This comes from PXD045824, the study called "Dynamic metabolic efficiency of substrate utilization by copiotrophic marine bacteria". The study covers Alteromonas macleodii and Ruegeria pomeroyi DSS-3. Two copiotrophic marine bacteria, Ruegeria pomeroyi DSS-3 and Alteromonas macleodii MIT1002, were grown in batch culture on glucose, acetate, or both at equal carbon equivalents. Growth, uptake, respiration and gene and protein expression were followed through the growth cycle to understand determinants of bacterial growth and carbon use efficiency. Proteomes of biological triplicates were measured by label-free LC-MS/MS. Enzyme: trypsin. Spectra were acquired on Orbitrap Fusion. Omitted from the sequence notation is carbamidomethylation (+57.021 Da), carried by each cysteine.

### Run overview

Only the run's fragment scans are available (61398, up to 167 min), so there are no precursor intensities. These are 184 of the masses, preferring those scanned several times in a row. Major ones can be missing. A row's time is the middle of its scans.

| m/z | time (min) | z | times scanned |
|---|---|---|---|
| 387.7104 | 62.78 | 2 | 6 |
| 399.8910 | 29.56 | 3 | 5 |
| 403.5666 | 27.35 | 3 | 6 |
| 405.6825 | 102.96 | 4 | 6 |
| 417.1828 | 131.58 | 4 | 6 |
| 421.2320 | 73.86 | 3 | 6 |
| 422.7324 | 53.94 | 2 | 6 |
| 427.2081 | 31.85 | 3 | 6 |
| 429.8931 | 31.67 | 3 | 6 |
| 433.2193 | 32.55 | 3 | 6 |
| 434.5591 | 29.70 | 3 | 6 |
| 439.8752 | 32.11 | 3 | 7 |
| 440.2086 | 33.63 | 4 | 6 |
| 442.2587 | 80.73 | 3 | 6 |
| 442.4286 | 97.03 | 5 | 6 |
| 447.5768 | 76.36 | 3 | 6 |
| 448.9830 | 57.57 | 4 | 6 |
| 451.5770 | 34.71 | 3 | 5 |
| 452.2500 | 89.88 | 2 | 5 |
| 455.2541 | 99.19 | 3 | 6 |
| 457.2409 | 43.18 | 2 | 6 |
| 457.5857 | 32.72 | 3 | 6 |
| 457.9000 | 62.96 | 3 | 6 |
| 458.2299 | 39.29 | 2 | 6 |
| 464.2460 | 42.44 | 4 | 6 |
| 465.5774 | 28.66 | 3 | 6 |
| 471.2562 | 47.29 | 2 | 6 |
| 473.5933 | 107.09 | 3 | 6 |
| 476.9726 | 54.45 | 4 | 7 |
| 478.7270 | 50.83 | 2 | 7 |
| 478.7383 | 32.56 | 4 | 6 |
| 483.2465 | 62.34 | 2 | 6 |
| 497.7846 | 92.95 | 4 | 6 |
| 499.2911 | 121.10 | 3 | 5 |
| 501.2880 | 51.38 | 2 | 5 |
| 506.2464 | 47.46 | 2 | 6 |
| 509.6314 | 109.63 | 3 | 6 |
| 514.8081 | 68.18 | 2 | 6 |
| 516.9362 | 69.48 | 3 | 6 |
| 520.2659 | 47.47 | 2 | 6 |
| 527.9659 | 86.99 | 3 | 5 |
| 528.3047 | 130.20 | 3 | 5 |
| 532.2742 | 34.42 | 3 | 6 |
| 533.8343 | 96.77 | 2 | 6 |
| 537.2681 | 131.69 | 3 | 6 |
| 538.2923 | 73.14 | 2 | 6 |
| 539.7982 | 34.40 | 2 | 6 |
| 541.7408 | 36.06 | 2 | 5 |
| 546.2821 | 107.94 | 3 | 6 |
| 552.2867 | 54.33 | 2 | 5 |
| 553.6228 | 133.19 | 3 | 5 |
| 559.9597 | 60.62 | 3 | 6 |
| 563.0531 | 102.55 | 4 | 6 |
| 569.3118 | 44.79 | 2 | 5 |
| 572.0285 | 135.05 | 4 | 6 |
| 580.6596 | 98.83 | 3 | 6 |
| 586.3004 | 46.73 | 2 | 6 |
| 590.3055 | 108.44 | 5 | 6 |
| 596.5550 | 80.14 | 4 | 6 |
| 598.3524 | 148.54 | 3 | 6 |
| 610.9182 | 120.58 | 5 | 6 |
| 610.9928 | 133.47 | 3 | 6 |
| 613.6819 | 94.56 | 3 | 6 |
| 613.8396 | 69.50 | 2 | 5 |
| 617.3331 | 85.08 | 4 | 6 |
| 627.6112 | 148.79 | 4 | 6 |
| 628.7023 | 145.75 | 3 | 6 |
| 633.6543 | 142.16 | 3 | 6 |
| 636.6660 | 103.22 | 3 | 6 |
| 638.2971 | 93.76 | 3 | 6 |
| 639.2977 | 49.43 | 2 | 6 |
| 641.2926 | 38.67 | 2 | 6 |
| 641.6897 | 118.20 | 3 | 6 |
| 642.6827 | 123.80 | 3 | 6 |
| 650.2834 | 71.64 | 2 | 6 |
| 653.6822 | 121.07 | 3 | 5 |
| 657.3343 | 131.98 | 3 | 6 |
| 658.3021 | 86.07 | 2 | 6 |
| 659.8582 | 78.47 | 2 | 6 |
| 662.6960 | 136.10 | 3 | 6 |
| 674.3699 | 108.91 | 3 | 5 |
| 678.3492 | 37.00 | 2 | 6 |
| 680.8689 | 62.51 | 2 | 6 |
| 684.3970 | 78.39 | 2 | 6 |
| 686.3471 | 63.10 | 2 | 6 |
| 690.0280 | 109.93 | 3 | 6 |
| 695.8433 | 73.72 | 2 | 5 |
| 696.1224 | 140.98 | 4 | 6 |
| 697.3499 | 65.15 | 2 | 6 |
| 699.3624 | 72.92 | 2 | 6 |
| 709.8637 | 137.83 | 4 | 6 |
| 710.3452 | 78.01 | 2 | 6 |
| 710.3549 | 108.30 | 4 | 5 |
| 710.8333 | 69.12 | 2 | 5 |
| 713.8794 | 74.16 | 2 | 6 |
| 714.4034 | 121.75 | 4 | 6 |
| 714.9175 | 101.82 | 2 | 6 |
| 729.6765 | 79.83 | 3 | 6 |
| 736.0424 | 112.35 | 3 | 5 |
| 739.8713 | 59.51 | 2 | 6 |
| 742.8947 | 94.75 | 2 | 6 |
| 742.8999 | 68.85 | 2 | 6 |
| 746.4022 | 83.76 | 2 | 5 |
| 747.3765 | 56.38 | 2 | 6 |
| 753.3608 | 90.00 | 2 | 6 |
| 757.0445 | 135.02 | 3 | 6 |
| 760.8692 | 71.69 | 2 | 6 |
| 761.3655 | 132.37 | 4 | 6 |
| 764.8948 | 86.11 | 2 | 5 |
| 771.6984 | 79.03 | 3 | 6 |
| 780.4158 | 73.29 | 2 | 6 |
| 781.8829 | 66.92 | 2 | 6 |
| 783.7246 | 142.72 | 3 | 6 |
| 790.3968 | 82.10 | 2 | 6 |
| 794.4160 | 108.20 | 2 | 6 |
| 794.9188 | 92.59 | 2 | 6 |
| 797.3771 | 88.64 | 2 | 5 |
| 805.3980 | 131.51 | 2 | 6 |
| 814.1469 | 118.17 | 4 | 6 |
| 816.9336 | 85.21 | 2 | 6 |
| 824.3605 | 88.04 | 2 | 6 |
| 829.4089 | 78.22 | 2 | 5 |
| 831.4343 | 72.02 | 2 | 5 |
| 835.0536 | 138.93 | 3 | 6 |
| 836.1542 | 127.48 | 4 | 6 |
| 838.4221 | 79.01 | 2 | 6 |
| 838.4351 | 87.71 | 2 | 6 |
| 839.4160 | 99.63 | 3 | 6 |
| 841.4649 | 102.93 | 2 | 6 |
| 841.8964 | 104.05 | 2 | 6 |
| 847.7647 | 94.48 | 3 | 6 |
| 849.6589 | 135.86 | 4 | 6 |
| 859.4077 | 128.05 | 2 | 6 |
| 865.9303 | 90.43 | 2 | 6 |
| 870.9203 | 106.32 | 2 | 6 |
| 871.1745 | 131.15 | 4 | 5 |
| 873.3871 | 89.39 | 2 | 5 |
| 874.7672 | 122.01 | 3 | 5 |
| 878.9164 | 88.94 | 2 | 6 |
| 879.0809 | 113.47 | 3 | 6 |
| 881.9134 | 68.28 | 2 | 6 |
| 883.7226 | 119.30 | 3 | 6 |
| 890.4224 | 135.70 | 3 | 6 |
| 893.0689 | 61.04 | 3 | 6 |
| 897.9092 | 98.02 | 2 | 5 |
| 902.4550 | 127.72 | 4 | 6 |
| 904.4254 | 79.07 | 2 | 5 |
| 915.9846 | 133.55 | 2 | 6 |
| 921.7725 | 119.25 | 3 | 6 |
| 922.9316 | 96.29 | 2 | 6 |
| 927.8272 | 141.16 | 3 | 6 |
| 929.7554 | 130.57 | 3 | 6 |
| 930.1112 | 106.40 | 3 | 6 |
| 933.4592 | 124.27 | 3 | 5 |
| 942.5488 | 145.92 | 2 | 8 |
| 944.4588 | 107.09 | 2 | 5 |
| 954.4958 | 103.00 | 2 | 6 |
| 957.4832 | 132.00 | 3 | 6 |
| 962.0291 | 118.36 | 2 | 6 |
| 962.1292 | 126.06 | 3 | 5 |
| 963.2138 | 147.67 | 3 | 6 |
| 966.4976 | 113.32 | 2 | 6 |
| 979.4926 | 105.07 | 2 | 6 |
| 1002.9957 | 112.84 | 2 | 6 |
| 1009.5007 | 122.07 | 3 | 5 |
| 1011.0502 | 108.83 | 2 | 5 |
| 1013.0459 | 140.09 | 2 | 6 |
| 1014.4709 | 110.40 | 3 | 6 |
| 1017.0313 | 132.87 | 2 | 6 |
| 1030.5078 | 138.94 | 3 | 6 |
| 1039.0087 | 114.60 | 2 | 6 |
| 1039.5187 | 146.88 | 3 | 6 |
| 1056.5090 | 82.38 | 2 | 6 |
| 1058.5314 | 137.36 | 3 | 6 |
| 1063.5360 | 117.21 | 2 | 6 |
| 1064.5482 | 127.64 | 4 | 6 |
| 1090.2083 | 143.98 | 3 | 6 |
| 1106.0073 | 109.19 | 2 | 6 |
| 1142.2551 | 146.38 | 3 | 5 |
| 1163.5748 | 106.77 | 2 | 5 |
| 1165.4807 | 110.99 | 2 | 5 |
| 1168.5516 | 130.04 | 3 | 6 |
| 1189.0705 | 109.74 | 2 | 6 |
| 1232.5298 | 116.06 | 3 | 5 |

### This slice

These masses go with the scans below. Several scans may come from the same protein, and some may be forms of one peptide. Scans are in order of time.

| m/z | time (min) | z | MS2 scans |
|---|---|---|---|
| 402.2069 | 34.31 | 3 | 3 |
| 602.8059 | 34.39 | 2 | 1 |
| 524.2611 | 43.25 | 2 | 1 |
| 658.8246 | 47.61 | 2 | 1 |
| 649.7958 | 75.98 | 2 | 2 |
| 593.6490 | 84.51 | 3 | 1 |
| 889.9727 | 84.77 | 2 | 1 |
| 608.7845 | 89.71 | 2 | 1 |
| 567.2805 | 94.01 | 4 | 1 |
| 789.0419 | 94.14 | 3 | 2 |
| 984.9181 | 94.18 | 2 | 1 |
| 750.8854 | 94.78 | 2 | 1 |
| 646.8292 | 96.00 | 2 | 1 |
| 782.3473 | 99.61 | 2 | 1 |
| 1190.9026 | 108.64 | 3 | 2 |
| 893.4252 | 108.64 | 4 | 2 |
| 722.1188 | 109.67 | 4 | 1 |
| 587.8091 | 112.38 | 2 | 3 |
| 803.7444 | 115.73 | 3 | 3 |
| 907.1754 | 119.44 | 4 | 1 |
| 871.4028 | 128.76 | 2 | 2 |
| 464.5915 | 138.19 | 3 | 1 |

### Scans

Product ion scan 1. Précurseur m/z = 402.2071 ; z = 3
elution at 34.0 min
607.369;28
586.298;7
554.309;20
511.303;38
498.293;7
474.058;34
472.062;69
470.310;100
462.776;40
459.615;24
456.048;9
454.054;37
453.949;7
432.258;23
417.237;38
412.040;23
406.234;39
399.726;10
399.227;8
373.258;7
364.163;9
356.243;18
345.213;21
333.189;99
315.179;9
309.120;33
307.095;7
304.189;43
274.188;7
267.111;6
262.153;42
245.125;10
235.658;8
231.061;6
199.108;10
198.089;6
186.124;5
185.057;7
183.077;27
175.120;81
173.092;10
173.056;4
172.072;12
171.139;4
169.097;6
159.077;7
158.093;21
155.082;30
Fragment matches:
y1+ +R	175.12
y2+ +V	274.19
y3+ +V	373.26
y4+ +P	470.31
y4++	235.66
y5+ +H	607.37
y5++	304.19
y7++ +PE	417.24
y1-NH3+	158.09
b2-H2O+	183.08
a2+	173.09
int PEH	364.16
Rank 1: EAGNPEHPVVR
How sure: very high
From: Aminomethyl transferase family protein (SPO0635, Q5LVR5)

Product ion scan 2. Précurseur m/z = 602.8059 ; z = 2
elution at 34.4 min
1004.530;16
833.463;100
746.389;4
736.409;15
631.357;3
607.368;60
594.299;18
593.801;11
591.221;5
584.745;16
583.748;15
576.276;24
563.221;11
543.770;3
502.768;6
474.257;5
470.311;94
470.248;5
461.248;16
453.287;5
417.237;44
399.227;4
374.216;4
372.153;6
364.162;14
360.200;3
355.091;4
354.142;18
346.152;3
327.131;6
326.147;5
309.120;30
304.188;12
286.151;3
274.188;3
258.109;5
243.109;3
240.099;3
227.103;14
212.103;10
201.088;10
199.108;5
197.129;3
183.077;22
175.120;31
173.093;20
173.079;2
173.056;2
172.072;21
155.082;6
The same neutral mass as scan 1, at another charge and at about the same time. The peaks in common include scan 1's y1+, y2+, y4+, y5+, y5++ and y7++.
Fragment matches:
y1+ +R	175.12
y2+ +V	274.19
y4+ +PV	470.31
y5+ +H	607.37
y5++	304.19
y6+ +E	736.41
y7+ +P	833.46
y7++	417.24
y8++ +N	474.26
y9+ +G	1004.53
y9++	502.77
b2+ +EA	201.09
b3+ +G	258.11
b4+ +N	372.15
y4-NH3+	453.29
y6-NH3++	360.20
b2-H2O+	183.08
b3-H2O+	240.10
b4-H2O+	354.14
a2+	173.09
p-H2O++	593.80
p-NH3++	594.30
int GN	172.07
int PV	197.13
int PE-CO	199.11
int NP	212.10
int PE	227.10
int AGN	243.11
int PEH-H2O	346.15
int PEH	364.16
Rank 1: EAGNPEHPVVR
How sure: very high
From: Aminomethyl transferase family protein (SPO0635, Q5LVR5)

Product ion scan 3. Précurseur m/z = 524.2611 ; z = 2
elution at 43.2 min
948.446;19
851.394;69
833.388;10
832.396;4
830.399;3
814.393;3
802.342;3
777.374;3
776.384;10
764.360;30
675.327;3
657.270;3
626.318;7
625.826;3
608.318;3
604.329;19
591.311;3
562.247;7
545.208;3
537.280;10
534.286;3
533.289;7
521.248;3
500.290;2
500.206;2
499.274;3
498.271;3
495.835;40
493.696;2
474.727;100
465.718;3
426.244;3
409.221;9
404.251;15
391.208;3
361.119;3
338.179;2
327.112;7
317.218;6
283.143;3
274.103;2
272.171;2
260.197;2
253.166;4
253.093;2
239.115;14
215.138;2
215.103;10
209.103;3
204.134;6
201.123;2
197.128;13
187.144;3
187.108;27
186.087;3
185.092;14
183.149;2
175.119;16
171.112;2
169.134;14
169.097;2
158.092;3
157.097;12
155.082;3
Fragment matches:
y2+ +LK	260.20
y3+ +G	317.22
y4+ +S	404.25
y5+ +E	533.29
y6+ +A	604.33
y7+ +C	764.36
y8+ +S	851.39
y9+ +P	948.45
y9++	474.73
b2+ +VP	197.13
y8-H2O+	833.39
y9-H2O++	465.72
a2+	169.13
int PS-CO	157.10
int GL	171.11
int PS	185.09
int ESG	274.10
int CAE	361.12
Rank 1: VPSCAESGLK
How sure: very high
From: Aminomethyl transferase family protein (SPO0635, Q5LVR5)
Apparently also in the isolation window: HTVAQANATLDENGK (3+), giving y2+ 204.13, b2+ 239.12, b3+ 338.18, b4+ 409.22, b5+ 537.28, y5+ 562.25, b6+ 608.32, y6+ 675.33

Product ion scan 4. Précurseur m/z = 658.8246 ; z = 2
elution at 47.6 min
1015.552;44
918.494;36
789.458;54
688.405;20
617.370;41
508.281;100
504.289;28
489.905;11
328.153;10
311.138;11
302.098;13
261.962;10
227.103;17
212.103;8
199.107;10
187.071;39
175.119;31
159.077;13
Fragment matches:
y1+ +R	175.12
y4+ +SNK	504.29
y5+ +L	617.37
y6+ +A	688.41
y7+ +T	789.46
y8+ +E	918.49
y9+ +P	1015.55
y9++	508.28
b2+ +DA	187.07
b3+ +D	302.10
a2+	159.08
int PE-CO	199.11
int PE	227.10
int PET	328.15
Rank 1: DADPETALSNKR
How sure: very high
From: Aminomethyl transferase family protein (SPO0635, Q5LVR5)

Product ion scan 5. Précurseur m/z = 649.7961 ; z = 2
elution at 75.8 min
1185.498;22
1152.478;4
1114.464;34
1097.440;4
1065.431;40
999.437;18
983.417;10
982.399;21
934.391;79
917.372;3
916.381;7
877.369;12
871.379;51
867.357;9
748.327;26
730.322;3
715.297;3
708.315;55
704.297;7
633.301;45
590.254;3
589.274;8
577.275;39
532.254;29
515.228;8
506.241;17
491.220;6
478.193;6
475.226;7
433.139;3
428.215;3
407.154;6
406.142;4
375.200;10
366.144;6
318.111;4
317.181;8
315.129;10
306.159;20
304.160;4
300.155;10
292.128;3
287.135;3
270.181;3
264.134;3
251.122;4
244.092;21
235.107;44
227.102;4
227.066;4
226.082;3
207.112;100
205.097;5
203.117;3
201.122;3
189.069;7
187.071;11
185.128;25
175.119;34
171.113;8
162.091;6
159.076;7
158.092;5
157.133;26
Fragment matches:
y1+ +R	175.12
y2+ +E	304.16
y3+ +A	375.20
y4+ +M	506.24
y5+ +A	577.28
y6+ +M	708.32
y7+ +Y	871.38
y8+ +Q	999.44
y9+ +D	1114.46
y10+ +A	1185.50
b2+ +IA	185.13
b3+ +D	300.16
b4+ +Q	428.22
y1-NH3+	158.09
y2-NH3+	287.14
y8-H2O++	491.22
y9-NH3+	1097.44
a2+	157.13
int ADQ	315.13
int DQY	407.15
int ADQY	478.19
Rank 1: IADQYMAMAER
How sure: very high
From: Aminomethyl transferase family protein (SPO0635, Q5LVR5)
Apparently also in the isolation window: SFMGEDTPEMR (2+), giving b2+ 235.11, y2+ 306.16, y4+ 532.25, y5+ 633.30, y6+ 748.33, y7+ 877.37, y8+ 934.39, y9+ 1065.43

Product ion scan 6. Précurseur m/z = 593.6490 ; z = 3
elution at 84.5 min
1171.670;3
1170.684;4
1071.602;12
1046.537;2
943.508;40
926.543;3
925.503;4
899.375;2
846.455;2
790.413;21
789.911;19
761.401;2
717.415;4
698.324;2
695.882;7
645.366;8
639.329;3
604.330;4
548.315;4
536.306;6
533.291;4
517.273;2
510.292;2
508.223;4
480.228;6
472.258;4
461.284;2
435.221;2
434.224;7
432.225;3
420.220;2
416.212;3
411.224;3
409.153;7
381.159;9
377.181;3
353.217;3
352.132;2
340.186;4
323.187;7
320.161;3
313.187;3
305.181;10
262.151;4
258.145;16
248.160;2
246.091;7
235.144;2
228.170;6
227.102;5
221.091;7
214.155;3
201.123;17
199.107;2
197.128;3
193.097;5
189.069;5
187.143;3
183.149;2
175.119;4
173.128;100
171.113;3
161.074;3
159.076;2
Fragment matches:
y2+ +TK	248.16
y3+ +G	305.18
y4+ +E	434.22
y5+ +V	533.29
y6+ +A	604.33
y7+ +L	717.42
y8+ +E	846.46
y9+ +P	943.51
y9++	472.26
y10+ +K	1071.60
y10++	536.31
y13++ +GYV	695.88
y14++ +M	761.40
y15++ +G	789.91
b2+ +SI	201.12
b3+ +G	258.15
y4-H2O+	416.21
y9-H2O+	925.50
a2+	173.13
int GT	159.08
int GM-CO	161.07
int IG	171.11
int GM	189.07
int GY-CO	193.10
int PE-CO	199.11
int GY	221.09
int PE	227.10
int VK	228.17
int GMG	246.09
int GYV	320.16
int PEL	340.19
int MGY	352.13
int GMGY	409.15
int PELA	411.22
int PELAV	510.29
y15++ iso1	790.41
Rank 1: SIGMGYVKPELAVEGTK
How sure: very high
From: Aminomethyl transferase family protein (SPO0635, Q5LVR5)

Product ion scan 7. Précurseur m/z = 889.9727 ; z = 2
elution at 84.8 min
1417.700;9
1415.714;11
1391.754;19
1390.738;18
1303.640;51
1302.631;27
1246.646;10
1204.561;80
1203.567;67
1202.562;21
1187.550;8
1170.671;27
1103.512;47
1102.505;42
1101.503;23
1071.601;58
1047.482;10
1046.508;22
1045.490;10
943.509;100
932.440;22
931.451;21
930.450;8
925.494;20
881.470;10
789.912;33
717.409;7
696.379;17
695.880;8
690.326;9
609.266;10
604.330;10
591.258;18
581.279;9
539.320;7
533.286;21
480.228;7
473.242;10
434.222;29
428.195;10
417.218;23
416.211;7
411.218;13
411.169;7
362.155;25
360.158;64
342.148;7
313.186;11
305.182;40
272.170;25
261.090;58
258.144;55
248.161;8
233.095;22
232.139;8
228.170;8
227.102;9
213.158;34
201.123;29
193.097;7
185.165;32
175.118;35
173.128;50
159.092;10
The same neutral mass as scan 6, at another charge and at about the same time. Shared peaks include that scan's y4+, y5+, y6+, y7+, y9+, y10+, y13++ and y15++.
Fragment matches:
y2+ +TK	248.16
y3+ +G	305.18
y4+ +E	434.22
y5+ +V	533.29
y6+ +A	604.33
y7+ +L	717.41
y9+ +PE	943.51
y10+ +K	1071.60
y11+ +V	1170.67
y13+ +GY	1390.74
y13++	695.88
y15++ +GM	789.91
b2+ +SI	201.12
b3+ +G	258.14
b6+ +MGY	609.27
b12+	1246.65
y4-H2O+	416.21
y9-H2O+	925.49
b5-H2O+	428.20
b6-H2O+	591.26
b7-H2O+	690.33
b10-NH3+	1045.49
a2+	173.13
Rank 1: SIGMGYVKPELAVEGTK
How sure: very high
From: Aminomethyl transferase family protein (SPO0635, Q5LVR5)

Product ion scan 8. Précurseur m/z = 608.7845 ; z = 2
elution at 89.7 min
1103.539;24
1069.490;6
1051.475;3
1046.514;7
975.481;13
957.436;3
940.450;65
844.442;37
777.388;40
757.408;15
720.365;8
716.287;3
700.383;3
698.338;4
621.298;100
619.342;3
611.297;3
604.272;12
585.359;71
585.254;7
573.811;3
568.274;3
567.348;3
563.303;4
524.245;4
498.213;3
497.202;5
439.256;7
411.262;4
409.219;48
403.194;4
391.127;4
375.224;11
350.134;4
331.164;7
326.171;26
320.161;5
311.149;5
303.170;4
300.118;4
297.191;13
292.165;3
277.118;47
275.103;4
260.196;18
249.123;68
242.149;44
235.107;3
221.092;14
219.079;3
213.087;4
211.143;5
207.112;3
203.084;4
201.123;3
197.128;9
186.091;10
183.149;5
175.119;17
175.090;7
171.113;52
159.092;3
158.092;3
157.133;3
Fragment matches:
y1+ +R	175.12
y3+ +SF	409.22
y4+ +D	524.25
y5+ +P	621.30
y5++	311.15
y6+ +V	720.37
y7+ +G	777.39
y8+ +Y	940.45
y9+ +E	1069.49
b2+ +FE	277.12
b4+ +YG	497.20
y1-NH3+	158.09
y5-NH3+	604.27
y9-H2O+	1051.48
a2+	249.12
int VP	197.13
int SF-CO	207.11
int PD	213.09
int YG	221.09
int SF	235.11
int PDS	300.12
int YGV	320.16
int EYG	350.13
Rank 1: FEYGVPDSFR
How sure: very high
From: Aminomethyl transferase family protein (SPO0635, Q5LVR5)
Apparently also in the isolation window: IGAMSGDPLDLK (2+), giving b2+ 171.11, b3+ 242.15, y2+ 260.20, y3+ 375.22, y5+ 585.36, y6+ 700.38, y7+ 757.41, y8+ 844.44, b10+ 957.44, y9+ 975.48, y10+ 1046.51, y11+ 1103.54

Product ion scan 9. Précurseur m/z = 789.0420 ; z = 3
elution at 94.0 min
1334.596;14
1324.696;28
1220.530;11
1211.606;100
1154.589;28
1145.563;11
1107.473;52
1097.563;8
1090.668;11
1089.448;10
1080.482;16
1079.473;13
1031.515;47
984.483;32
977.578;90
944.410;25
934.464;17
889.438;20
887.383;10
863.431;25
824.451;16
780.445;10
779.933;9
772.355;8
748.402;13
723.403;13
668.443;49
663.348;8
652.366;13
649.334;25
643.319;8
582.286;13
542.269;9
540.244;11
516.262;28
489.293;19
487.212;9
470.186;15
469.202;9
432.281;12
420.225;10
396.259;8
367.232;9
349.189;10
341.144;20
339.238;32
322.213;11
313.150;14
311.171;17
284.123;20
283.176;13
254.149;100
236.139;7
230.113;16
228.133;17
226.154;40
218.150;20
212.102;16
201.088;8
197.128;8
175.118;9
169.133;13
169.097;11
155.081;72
Fragment matches:
y2+ +AK	218.15
y3+ +M	349.19
y4+ +A	420.23
y6+ +TQ	649.33
y7+ +V	748.40
y8+ +D	863.43
y9+ +A	934.46
y10+ +P	1031.52
y10++	516.26
y11+ +N	1145.56
b5+	542.27
b6+ +T	643.32
b7+ +E	772.36
b8+ +D	887.38
b9+ +G	944.41
b10+ +Y	1107.47
b12+ +IN	1334.60
b10-H2O+	1089.45
a10+	1079.47
int PAD	284.12
a10+ iso1	1080.48
Rank 1: GAIYHTEDGYINPADVTQAMAK
How sure: very high
From: Aminomethyl transferase family protein (SPO0635, Q5LVR5)
Apparently also in the isolation window: GPVIGGLCTAGYTLAK (2+), giving b2+ 155.08, b3+ 254.15, b4+ 367.23, y4+ 432.28, y6+ 652.37, y7+ 723.40, y8+ 824.45, y9+ 984.48, y10+ 1097.56, y11+ 1154.59, y12+ 1211.61, y13+ 1324.70

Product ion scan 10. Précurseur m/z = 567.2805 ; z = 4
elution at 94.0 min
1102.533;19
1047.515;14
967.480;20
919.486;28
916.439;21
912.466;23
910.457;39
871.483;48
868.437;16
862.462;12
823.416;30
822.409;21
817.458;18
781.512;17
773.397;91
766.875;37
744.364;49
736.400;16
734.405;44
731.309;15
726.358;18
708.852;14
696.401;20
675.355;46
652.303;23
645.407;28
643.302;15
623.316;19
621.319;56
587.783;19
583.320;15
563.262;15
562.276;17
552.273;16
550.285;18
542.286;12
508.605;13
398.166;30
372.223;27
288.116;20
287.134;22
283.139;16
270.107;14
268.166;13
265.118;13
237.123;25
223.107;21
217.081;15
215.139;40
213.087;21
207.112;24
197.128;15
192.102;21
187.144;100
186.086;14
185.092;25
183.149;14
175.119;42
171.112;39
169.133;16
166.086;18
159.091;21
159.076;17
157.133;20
Fragment matches:
y1+ +R	175.12
y4+ +EMQ	563.26
y6+ +PI	773.40
y7+ +H	910.46
y8+ +H	1047.52
y12++	766.88
y13++ +L	823.42
y15++ +GE	916.44
b2+ +VA	171.11
int TGE	288.12
imm W	159.09
Rank 1: VAYTGELGWELHHPIEMQR
How sure: very high
From: Aminomethyl transferase family protein (SPO0635, Q5LVR5)
Apparently also in the isolation window: DPGQIAMLMR (2+), giving b2+ 213.09, b3+ 270.11, b4+ 398.17, y4+ 550.29, y5+ 621.32, y6+ 734.41, y7+ 862.46, y8+ 919.49

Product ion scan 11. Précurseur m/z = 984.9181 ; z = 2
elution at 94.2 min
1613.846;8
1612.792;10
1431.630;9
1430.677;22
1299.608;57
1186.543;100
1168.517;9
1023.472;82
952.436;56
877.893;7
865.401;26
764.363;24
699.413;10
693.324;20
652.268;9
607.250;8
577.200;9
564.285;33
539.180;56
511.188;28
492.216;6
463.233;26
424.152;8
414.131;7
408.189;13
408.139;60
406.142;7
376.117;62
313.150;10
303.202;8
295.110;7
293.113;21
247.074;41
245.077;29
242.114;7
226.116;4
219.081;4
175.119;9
Fragment matches:
y3+ +GVK	303.20
y4+ +C	463.23
y5+ +T	564.29
y6+ +E	693.32
y7+ +A	764.36
y8+ +T	865.40
y9+ +S	952.44
y10+ +A	1023.47
y11+ +Y	1186.54
y12+ +L	1299.61
y13+ +M	1430.68
b2+ +MD	247.07
b3+ +E	376.12
b4+ +Y	539.18
y11-H2O+	1168.52
a2+	219.08
a4+	511.19
int DE	245.08
int EY	293.11
int YM	295.11
int EYM-H2O	406.14
int DEY	408.14
int EYM	424.15
Rank 1: MDEYMLYASTAETCGVK
How sure: very high
From: Aminomethyl transferase family protein (SPO0635, Q5LVR5)

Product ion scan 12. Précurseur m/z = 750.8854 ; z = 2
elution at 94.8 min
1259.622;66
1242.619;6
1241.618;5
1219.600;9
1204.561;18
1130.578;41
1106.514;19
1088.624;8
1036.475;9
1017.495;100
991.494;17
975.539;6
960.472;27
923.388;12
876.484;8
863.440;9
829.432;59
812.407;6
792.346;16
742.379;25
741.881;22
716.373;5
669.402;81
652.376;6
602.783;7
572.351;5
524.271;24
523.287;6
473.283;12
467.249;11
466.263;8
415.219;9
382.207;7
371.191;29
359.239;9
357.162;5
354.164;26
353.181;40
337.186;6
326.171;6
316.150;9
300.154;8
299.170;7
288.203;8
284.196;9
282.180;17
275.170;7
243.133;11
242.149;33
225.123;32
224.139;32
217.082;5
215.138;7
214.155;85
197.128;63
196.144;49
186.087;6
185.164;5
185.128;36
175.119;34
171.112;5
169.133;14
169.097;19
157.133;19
Fragment matches:
y1+ +R	175.12
y2+ +I	288.20
y3+ +A	359.24
y4+ +N	473.28
y5+ +V	572.35
y6+ +P	669.40
y7+ +C	829.43
y7++	415.22
y8+ +M	960.47
y9+ +G	1017.50
y10+ +L	1130.58
y11+ +E	1259.62
b2+ +QI	242.15
b3+ +E	371.19
y6-NH3+	652.38
y7-NH3+	812.41
y11-H2O+	1241.62
b2-H2O+	224.14
b2-NH3+	225.12
b3-H2O+	353.18
b3-NH3+	354.16
b4-H2O+	466.26
b4-NH3+	467.25
b5-H2O+	523.29
b5-NH3+	524.27
a2+	214.16
p-H2O++	741.88
p-NH3++	742.38
int AI-CO	157.13
int PV-CO	169.13
int LG	171.11
int AI	185.13
int NA	186.09
int PV	197.13
int IE-CO	215.14
int IE	243.13
int NAI	299.17
int ELG	300.15
int PVNA	382.21
y11-H2O+ iso1	1242.62
Rank 1: QIELGMCPVNAIR
How sure: very high
From: Aminomethyl transferase family protein (SPO0635, Q5LVR5)

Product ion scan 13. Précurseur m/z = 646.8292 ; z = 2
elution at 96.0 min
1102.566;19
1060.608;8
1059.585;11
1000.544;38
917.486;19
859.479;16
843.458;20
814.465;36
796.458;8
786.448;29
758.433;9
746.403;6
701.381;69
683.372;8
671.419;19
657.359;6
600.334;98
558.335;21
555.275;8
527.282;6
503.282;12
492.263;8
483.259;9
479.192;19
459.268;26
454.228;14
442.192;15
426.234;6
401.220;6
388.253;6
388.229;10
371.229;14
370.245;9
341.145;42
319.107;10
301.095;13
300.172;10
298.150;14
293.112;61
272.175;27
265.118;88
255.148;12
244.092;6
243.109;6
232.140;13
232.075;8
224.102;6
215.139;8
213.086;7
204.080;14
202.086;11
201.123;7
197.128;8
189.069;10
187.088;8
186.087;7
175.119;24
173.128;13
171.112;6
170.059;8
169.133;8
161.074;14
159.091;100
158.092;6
Fragment matches:
y3+ +QIK	388.25
y4+ +D	503.28
y5+ +P	600.33
y6+ +T	701.38
y7+ +L	814.47
y8+ +W	1000.54
b2+ +YE	293.11
b3+ +W	479.19
y3-H2O+	370.25
y3-NH3+	371.23
y6-H2O+	683.37
y7-H2O+	796.46
y8-NH3++	492.26
a2+	265.12
int LT-H2O	197.13
int PD	213.09
int LT	215.14
int DQ	244.09
int WL-CO	272.18
int WL	300.17
int PDQ	341.15
int WLT	401.22
int TPDQ	442.19
int PDQI	454.23
imm W	159.09
Rank 1: YEWLTPDQIK
How sure: very high
From: Aminomethyl transferase family protein (SPO0635, Q5LVR5)
Apparently also in the isolation window: GMGGAMDLVAGVGR (2+), giving y1+ 175.12, b2+ 189.07, y2+ 232.14, y4+ 388.23, y5+ 459.27, y6+ 558.34, y7+ 671.42, y8+ 786.45, y9+ 917.49, y12+ 1102.57

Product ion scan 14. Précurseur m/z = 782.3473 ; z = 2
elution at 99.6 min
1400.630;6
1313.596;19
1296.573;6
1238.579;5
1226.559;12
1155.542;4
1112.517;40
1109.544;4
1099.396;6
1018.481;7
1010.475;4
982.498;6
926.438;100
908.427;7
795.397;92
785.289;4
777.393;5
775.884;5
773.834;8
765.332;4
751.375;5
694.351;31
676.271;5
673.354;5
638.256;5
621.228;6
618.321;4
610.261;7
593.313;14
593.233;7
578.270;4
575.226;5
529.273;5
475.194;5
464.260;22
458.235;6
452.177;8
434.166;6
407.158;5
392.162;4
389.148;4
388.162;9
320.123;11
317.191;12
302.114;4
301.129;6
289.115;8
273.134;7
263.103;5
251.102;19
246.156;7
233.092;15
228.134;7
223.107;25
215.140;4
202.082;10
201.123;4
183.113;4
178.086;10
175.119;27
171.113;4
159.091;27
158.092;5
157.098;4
Fragment matches:
y1+ +R	175.12
y2+ +A	246.16
y3+ +A	317.19
y4+ +F	464.26
y6+ +TE	694.35
y7+ +T	795.40
y8+ +M	926.44
y9+ +W	1112.52
y10+ +N	1226.56
y11+ +S	1313.60
y12+ +S	1400.63
b2+ +YS	251.10
b4+ +SN	452.18
b5+ +W	638.26
y1-NH3+	158.09
y7-H2O+	777.39
y8-H2O+	908.43
y11-NH3+	1296.57
b2-H2O+	233.09
b3-H2O+	320.12
b4-H2O+	434.17
b5-NH3+	621.23
a2+	223.11
a5+	610.26
p-NH3++	773.83
int SN	202.08
int NW-CO	273.13
int SSN	289.12
int NW	301.13
int SNW	388.16
int SSNW	475.19
imm W	159.09
Rank 1: YSSNWMTTEFAAR
How sure: very high
From: Aminomethyl transferase family protein (SPO0635, Q5LVR5)
Apparently also in the isolation window: HDGMSAGEAGADYVAFGPIGAHGLDDGSVAER (4+), giving y6+ 618.32, b8+ 785.29, y10+ 1018.48, y11+ 1155.54

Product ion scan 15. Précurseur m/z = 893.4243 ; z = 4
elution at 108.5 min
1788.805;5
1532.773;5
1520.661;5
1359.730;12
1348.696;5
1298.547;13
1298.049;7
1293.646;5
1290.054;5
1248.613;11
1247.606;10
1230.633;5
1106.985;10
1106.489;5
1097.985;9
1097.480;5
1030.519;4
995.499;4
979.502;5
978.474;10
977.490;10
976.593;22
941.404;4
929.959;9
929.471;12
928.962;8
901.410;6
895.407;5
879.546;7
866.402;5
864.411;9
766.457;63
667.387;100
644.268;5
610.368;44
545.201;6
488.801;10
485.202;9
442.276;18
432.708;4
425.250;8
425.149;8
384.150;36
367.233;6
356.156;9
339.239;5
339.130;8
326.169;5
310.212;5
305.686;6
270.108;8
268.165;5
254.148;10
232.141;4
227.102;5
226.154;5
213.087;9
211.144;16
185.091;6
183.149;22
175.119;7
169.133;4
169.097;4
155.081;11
Fragment matches:
y1+ +R	175.12
y4+ +PGL	442.28
y6+ +PA	610.37
y6++	305.69
y7+ +G	667.39
y8+ +V	766.46
y9+ +L	879.55
y10+ +P	976.59
y10++	488.80
y14+	1359.73
b6+	644.27
b9+ +SGL	901.41
b14+	1520.66
b20++	1106.49
b24++	1298.05
y4-NH3+	425.25
b20-H2O++	1097.48
b20-NH3++	1097.99
a2+	169.13
int GP	155.08
int PA	169.10
int PI-CO	183.15
int PS	185.09
int PI	211.14
int PD	213.09
int VGP	254.15
int GPI	268.17
int PDG	270.11
int PLV	310.21
int PLVG	367.23
int PDGN	384.15
int CYT	425.15
int PSCAE	545.20
b20++ iso1	1106.99
b24++ iso1	1298.55
Rank 1: VPSCAESGLKDDFNGPICYTPDGNPLVGPAPGLR
How sure: high
From: Aminomethyl transferase family protein (SPO0635, Q5LVR5)

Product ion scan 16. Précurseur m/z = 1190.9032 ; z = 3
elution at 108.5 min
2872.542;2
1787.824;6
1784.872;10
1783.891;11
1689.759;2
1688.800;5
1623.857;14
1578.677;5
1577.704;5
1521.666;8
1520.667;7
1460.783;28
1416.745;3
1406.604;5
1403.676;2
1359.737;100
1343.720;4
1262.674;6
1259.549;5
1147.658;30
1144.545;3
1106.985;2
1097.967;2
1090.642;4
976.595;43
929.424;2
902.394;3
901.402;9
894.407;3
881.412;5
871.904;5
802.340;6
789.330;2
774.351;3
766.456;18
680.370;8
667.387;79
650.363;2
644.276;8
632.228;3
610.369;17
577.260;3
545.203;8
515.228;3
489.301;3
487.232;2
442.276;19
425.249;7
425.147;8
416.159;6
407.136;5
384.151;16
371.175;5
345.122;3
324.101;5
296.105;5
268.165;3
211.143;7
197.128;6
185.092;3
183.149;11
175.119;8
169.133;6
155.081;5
The same neutral mass as scan 15, in a different charge state and at about the same time. Shared peaks include that scan's b14+, y1+, y4+, y6+, y7+, y8+, y10+ and y14+.
Fragment matches:
y1+ +R	175.12
y4+ +PGL	442.28
y6+ +PA	610.37
y7+ +G	667.39
y8+ +V	766.46
y10+ +PL	976.60
y11+ +N	1090.64
y12+ +G	1147.66
y13+ +D	1262.67
y14+ +P	1359.74
y14++	680.37
y15+ +T	1460.78
y16+ +Y	1623.86
y17+ +C	1783.89
b2+ +VP	197.13
b5+ +SCA	515.23
b6+ +E	644.28
b9+ +SGL	901.40
b11+ +KD	1144.55
b12+ +D	1259.55
b13+ +F	1406.60
b14+ +N	1520.67
b15+ +G	1577.70
b17+ +PI	1787.82
b17++	894.41
y4-NH3+	425.25
y7-NH3+	650.36
b20-NH3++	1097.97
b33-H2O++	1689.76
a2+	169.13
a5+	487.23
int GP	155.08
int PI-CO	183.15
int PS	185.09
int PI	211.14
int GPI	268.17
int CY-CO	296.11
int CY	324.10
int PSC	345.12
int PIC	371.18
int PDGN	384.15
int CYT-H2O	407.14
int PSCA	416.16
int CYT	425.15
int PSCAE	545.20
b14+ iso1	1521.67
Rank 1: VPSCAESGLKDDFNGPICYTPDGNPLVGPAPGLR
How sure: very high
From: Aminomethyl transferase family protein (SPO0635, Q5LVR5)

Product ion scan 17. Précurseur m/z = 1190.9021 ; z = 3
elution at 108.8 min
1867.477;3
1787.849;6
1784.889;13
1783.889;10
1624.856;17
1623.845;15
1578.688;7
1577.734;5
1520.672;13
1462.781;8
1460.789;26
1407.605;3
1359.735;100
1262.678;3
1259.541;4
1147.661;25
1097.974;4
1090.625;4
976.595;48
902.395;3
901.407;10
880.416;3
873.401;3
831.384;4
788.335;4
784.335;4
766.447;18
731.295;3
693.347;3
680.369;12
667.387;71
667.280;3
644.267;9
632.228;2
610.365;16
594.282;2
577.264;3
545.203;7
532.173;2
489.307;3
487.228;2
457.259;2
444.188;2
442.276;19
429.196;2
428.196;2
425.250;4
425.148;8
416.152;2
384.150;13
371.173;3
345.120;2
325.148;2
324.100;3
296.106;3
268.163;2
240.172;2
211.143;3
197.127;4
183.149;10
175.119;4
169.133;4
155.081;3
Same precursor as scan 16 and at about the same time. Shared peaks include that scan's y11+, y12+, y13+, y14+, y14++, y15+, y16+ and y17+.
Fragment matches:
y1+ +R	175.12
y4+ +PGL	442.28
y6+ +PA	610.37
y7+ +G	667.39
y8+ +V	766.45
y10+ +PL	976.60
y11+ +N	1090.63
y12+ +G	1147.66
y13+ +D	1262.68
y14+ +P	1359.74
y14++	680.37
y15+ +T	1460.79
y16+ +Y	1623.85
y17+ +C	1783.89
b2+ +VP	197.13
b4+ +SC	444.19
b6+ +AE	644.27
b7+ +S	731.30
b8+ +G	788.34
b9+ +L	901.41
b12+ +KDD	1259.54
b14+ +FN	1520.67
b17+ +GPI	1787.85
y4-NH3+	425.25
b20-NH3++	1097.97
a2+	169.13
int GP	155.08
int PI-CO	183.15
int PI	211.14
int GPI	268.16
int CY-CO	296.11
int CY	324.10
int PSC	345.12
int PIC	371.17
int PDGN	384.15
int CYT	425.15
int GPIC	428.20
int PSCAE	545.20
int PDGNPL	594.28
int PSCAES	632.23
y16+ iso1	1624.86
y17+ iso1	1784.89
Rank 1: VPSCAESGLKDDFNGPICYTPDGNPLVGPAPGLR
How sure: very high
From: Aminomethyl transferase family protein (SPO0635, Q5LVR5)

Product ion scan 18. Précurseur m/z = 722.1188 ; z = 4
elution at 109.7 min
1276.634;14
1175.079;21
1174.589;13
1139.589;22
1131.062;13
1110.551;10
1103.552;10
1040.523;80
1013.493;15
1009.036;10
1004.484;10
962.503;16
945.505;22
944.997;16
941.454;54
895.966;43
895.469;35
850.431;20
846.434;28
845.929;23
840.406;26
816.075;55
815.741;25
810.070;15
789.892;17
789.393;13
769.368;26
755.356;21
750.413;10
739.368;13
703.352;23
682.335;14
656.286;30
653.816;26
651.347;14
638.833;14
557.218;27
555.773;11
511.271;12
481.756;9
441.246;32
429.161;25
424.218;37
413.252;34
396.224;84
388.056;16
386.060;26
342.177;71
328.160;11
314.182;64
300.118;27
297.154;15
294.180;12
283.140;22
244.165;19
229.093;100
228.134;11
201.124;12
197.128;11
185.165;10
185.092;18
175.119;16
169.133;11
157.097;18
Fragment matches:
y1+ +R	175.12
y4+ +HAQ	511.27
y6+ +GN	682.34
y7+ +S	769.37
y8+ +A	840.41
y9+ +T	941.45
y10+ +V	1040.52
y11+ +V	1139.59
y12++ +H	638.83
y13++ +E	703.35
y15++ +TA	789.39
y16++ +I	845.93
y17++ +V	895.47
y18++ +V	945.00
y19++ +Q	1009.04
y22++ +SDE	1174.59
y23+++ +P	815.74
b3+ +GGN	229.09
b4+ +L	342.18
b5+ +V	441.25
b23++	1131.06
b5-NH3+	424.22
a4+	314.18
a5+	413.25
int PS-CO	157.10
int VP-CO	169.13
int PS	185.09
int VP	197.13
int VT	201.12
int NL	228.13
int PSD	300.12
int PSDE	429.16
int PSDEQ	557.22
int PSDEQV	656.29
y15++ iso1	789.89
y23+++ iso1	816.08
y16++ iso1	846.43
y17++ iso1	895.97
y18++ iso1	945.51
Rank 1: GGNLVPSDEQVVITAEHVVTASGNHAQR
How sure: very high
From: Aminomethyl transferase family protein (SPO0635, Q5LVR5)

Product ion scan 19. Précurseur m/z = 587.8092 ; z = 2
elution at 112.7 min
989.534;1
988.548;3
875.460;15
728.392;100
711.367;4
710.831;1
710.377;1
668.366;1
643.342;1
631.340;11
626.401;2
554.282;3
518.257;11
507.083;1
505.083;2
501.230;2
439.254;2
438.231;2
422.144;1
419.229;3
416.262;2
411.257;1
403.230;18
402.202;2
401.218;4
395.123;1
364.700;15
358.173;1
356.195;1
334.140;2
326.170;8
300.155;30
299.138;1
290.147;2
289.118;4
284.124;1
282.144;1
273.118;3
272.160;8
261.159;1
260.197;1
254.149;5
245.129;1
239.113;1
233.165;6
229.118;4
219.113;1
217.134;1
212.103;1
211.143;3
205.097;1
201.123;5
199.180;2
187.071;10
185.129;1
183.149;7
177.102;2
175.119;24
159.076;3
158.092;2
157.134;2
Fragment matches:
y1+ +R	175.12
y2+ +D	290.15
y3+ +L	403.23
y4+ +D	518.26
y5+ +L	631.34
y6+ +P	728.39
y6++	364.70
y7+ +F	875.46
y7++	438.23
y8+ +L	988.55
b2+ +AD	187.07
b3+ +L	300.16
y1-NH3+	158.09
y2-NH3+	273.12
y4-NH3+	501.23
y6-H2O+	710.38
y6-NH3+	711.37
b3-H2O+	282.14
a2+	159.08
a3+	272.16
int PL-CO	183.15
int DL-CO	201.12
int PL	211.14
int FP-CO	217.13
int DL	229.12
int LF-CO	233.17
int FP	245.13
int LF	261.16
int PLD	326.17
int PLDL	439.25
int PLDLD	554.28
Rank 1: ADLFPLDLDR
How sure: very high
From: Aminomethyl transferase family protein (SPO0635, Q5LVR5)

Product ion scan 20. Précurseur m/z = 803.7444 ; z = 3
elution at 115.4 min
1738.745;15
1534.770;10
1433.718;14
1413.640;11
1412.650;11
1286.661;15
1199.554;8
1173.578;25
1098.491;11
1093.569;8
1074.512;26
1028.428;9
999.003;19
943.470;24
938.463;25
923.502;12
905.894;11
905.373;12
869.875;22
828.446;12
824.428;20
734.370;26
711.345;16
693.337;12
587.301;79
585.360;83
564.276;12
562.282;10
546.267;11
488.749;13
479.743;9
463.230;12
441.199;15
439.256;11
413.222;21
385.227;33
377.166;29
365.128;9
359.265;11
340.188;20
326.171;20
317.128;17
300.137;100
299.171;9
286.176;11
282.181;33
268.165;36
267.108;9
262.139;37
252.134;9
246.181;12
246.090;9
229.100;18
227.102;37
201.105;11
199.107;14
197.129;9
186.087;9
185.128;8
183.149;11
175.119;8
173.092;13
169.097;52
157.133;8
Fragment matches:
y2+ +VK	246.18
y3+ +L	359.27
y5+ +PE	585.36
y7+ +QD	828.45
y8+ +D	943.47
y9+ +M	1074.51
y10+ +V	1173.58
y11+ +I	1286.66
y13+ +TF	1534.77
y17++	999.00
b2+ +MP	229.10
b3+ +A	300.14
b4+ +I	413.22
b9++	488.75
b10++ +F	562.28
y8-H2O++	463.23
b9-H2O++	479.74
a2+	201.11
a4+	385.23
int AI-CO	157.13
int PA	169.10
int AI	185.13
int PV	197.13
int PE-CO	199.11
int PE	227.10
int EH	267.11
int PAI	282.18
int PVE	326.17
int PEL	340.19
int IPVE	439.26
int PVEHT	564.28
int PVEHTF	711.35
Rank 1: MPAIPVEHTFIVMDQDPELVK
How sure: very high
From: Aminomethyl transferase family protein (SPO0635, Q5LVR5)

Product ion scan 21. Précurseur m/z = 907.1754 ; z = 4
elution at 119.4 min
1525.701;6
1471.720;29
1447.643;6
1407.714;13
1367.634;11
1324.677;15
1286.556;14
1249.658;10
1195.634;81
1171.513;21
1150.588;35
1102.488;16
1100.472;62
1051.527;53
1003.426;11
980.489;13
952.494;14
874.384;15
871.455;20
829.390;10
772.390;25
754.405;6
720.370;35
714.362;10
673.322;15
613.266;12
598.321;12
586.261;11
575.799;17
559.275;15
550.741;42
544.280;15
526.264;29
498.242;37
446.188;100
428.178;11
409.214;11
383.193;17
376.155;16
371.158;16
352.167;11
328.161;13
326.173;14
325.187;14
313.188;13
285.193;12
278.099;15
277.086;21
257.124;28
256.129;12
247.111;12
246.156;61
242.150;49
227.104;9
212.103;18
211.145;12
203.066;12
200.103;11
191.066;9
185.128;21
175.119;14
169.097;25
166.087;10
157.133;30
Fragment matches:
y1+ +R	175.12
y2+ +A	246.16
y4+ +HD	498.24
y5+ +D	613.27
y7+ +NF	874.38
y8+ +E	1003.43
y9+ +P	1100.47
y9++	550.74
y10+ +A	1171.51
y10++	586.26
b2+ +AL	185.13
b3+ +G	242.15
b4+ +A	313.19
a2+	157.13
a4+	285.19
int GAQ	257.12
int PLD	326.17
int FGF	352.17
int GPLD	383.19
Rank 1: ALGAQFGFVNGWERPNYYGPLDAPENFDHDAR selected as M+2
How sure: moderate
Competing matches: ALGAQFGFVN(+0.98)GWERPNYYGPLDAPENFDHDAR selected as M+1, very low
From: Aminomethyl transferase family protein (SPO0635, Q5LVR5)

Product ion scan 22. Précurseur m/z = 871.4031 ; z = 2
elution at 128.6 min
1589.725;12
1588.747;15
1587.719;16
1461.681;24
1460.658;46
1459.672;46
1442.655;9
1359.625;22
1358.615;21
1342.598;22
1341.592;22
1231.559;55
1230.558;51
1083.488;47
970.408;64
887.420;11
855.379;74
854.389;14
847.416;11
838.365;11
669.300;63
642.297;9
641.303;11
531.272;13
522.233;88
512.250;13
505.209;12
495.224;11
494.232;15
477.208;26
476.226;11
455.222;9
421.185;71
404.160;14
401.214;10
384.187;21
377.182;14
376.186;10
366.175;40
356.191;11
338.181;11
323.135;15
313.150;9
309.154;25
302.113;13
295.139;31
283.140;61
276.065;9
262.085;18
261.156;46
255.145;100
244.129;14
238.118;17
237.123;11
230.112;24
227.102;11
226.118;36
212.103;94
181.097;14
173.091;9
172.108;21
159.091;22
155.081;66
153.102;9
Fragment matches:
y2+ +NK	261.16
y3+ +C	421.19
y4+ +T	522.23
y5+ +F	669.30
y6+ +W	855.38
y7+ +D	970.41
y8+ +L	1083.49
y9+ +F	1230.56
y10+ +Q	1358.62
y11+ +T	1459.67
y13+ +GA	1587.72
b2+ +GP	155.08
b3+ +G	212.10
b4+ +A	283.14
b5+ +T	384.19
b6+ +Q	512.25
b9+ +FLD	887.42
y2-NH3+	244.13
y3-NH3+	404.16
y4-NH3+	505.21
y10-NH3+	1341.59
b5-H2O+	366.18
b6-H2O+	494.23
b7-H2O+	641.30
a4+	255.15
a5+	356.19
int AT	173.09
int PGA	226.12
int TQ	230.11
int TC	262.09
int DW	302.11
int FLD	376.19
int TQF	377.18
int PGATQ	455.22
imm W	159.09
y9+ iso1	1231.56
y10-NH3+ iso1	1342.60
y10+ iso1	1359.63
Rank 1: GPGATQFLDWFTCNK
How sure: very high
From: Aminomethyl transferase family protein (SPO0635, Q5LVR5)

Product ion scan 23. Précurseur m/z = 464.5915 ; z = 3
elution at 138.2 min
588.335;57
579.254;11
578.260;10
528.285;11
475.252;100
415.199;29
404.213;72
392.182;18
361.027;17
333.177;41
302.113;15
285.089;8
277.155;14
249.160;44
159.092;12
Fragment matches:
y3+ +GEK	333.18
y4+ +A	404.21
y5+ +A	475.25
y6+ +L	588.34
b2+ +YL	277.16
b4+ +WD	578.26
a2+	249.16
int WD	302.11
int LWD	415.20
int LWDL	528.29
imm W	159.09
Rank 1: YLWDLLLAAGEK
How sure: very high
From: Aminomethyl transferase family protein (SPO0635, Q5LVR5)

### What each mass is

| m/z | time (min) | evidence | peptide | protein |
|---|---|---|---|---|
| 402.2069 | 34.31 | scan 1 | EAGNPEHPVVR | Aminomethyl transferase family protein (Q5LVR5) |
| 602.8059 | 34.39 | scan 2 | EAGNPEHPVVR | Aminomethyl transferase family protein (Q5LVR5) |
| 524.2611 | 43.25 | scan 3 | VPSCAESGLK | Aminomethyl transferase family protein (Q5LVR5) |
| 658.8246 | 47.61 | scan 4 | DADPETALSNKR | Aminomethyl transferase family protein (Q5LVR5) |
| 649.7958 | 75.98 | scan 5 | IADQYMAMAER | Aminomethyl transferase family protein (Q5LVR5) |
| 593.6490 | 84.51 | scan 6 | SIGMGYVKPELAVEGTK | Aminomethyl transferase family protein (Q5LVR5) |
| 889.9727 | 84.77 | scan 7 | SIGMGYVKPELAVEGTK | Aminomethyl transferase family protein (Q5LVR5) |
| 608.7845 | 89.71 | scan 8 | FEYGVPDSFR | Aminomethyl transferase family protein (Q5LVR5) |
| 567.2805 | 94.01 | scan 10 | VAYTGELGWELHHPIEMQR | Aminomethyl transferase family protein (Q5LVR5) |
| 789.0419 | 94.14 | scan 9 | GAIYHTEDGYINPADVTQAMAK | Aminomethyl transferase family protein (Q5LVR5) |
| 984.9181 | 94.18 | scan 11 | MDEYMLYASTAETCGVK | Aminomethyl transferase family protein (Q5LVR5) |
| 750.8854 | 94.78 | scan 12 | QIELGMCPVNAIR | Aminomethyl transferase family protein (Q5LVR5) |
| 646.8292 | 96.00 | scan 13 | YEWLTPDQIK | Aminomethyl transferase family protein (Q5LVR5) |
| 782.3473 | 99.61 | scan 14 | YSSNWMTTEFAAR | Aminomethyl transferase family protein (Q5LVR5) |
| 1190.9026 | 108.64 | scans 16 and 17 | VPSCAESGLKDDFNGPICYTPDGNPLVGPAPGLR | Aminomethyl transferase family protein (Q5LVR5) |
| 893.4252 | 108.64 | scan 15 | VPSCAESGLKDDFNGPICYTPDGNPLVGPAPGLR | Aminomethyl transferase family protein (Q5LVR5) |
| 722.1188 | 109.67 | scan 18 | GGNLVPSDEQVVITAEHVVTASGNHAQR | Aminomethyl transferase family protein (Q5LVR5) |
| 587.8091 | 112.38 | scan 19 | ADLFPLDLDR | Aminomethyl transferase family protein (Q5LVR5) |
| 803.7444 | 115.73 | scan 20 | MPAIPVEHTFIVMDQDPELVK | Aminomethyl transferase family protein (Q5LVR5) |
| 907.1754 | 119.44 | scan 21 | ALGAQFGFVNGWERPNYYGPLDAPENFDHDAR selected as M+2 (uncertain) | Aminomethyl transferase family protein (Q5LVR5) |
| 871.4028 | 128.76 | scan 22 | GPGATQFLDWFTCNK | Aminomethyl transferase family protein (Q5LVR5) |
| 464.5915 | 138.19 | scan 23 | YLWDLLLAAGEK | Aminomethyl transferase family protein (Q5LVR5) |

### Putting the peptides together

- Scans 1, 2, 3, 4, 5, 6, 7, 8, 9, 10, 11, 12, 13, 14, 15, 16, 17, 18, 19, 20, 21, 22 and 23: 19 peptides of Aminomethyl transferase family protein (SPO0635, Q5LVR5). These scans cover residues 99-125, 138-159, 195-222, 231-251, 254-264, 292-356, 399-411, 447-478, 515-529, 621-632, 640-683 and 788-804 of its 835 residues.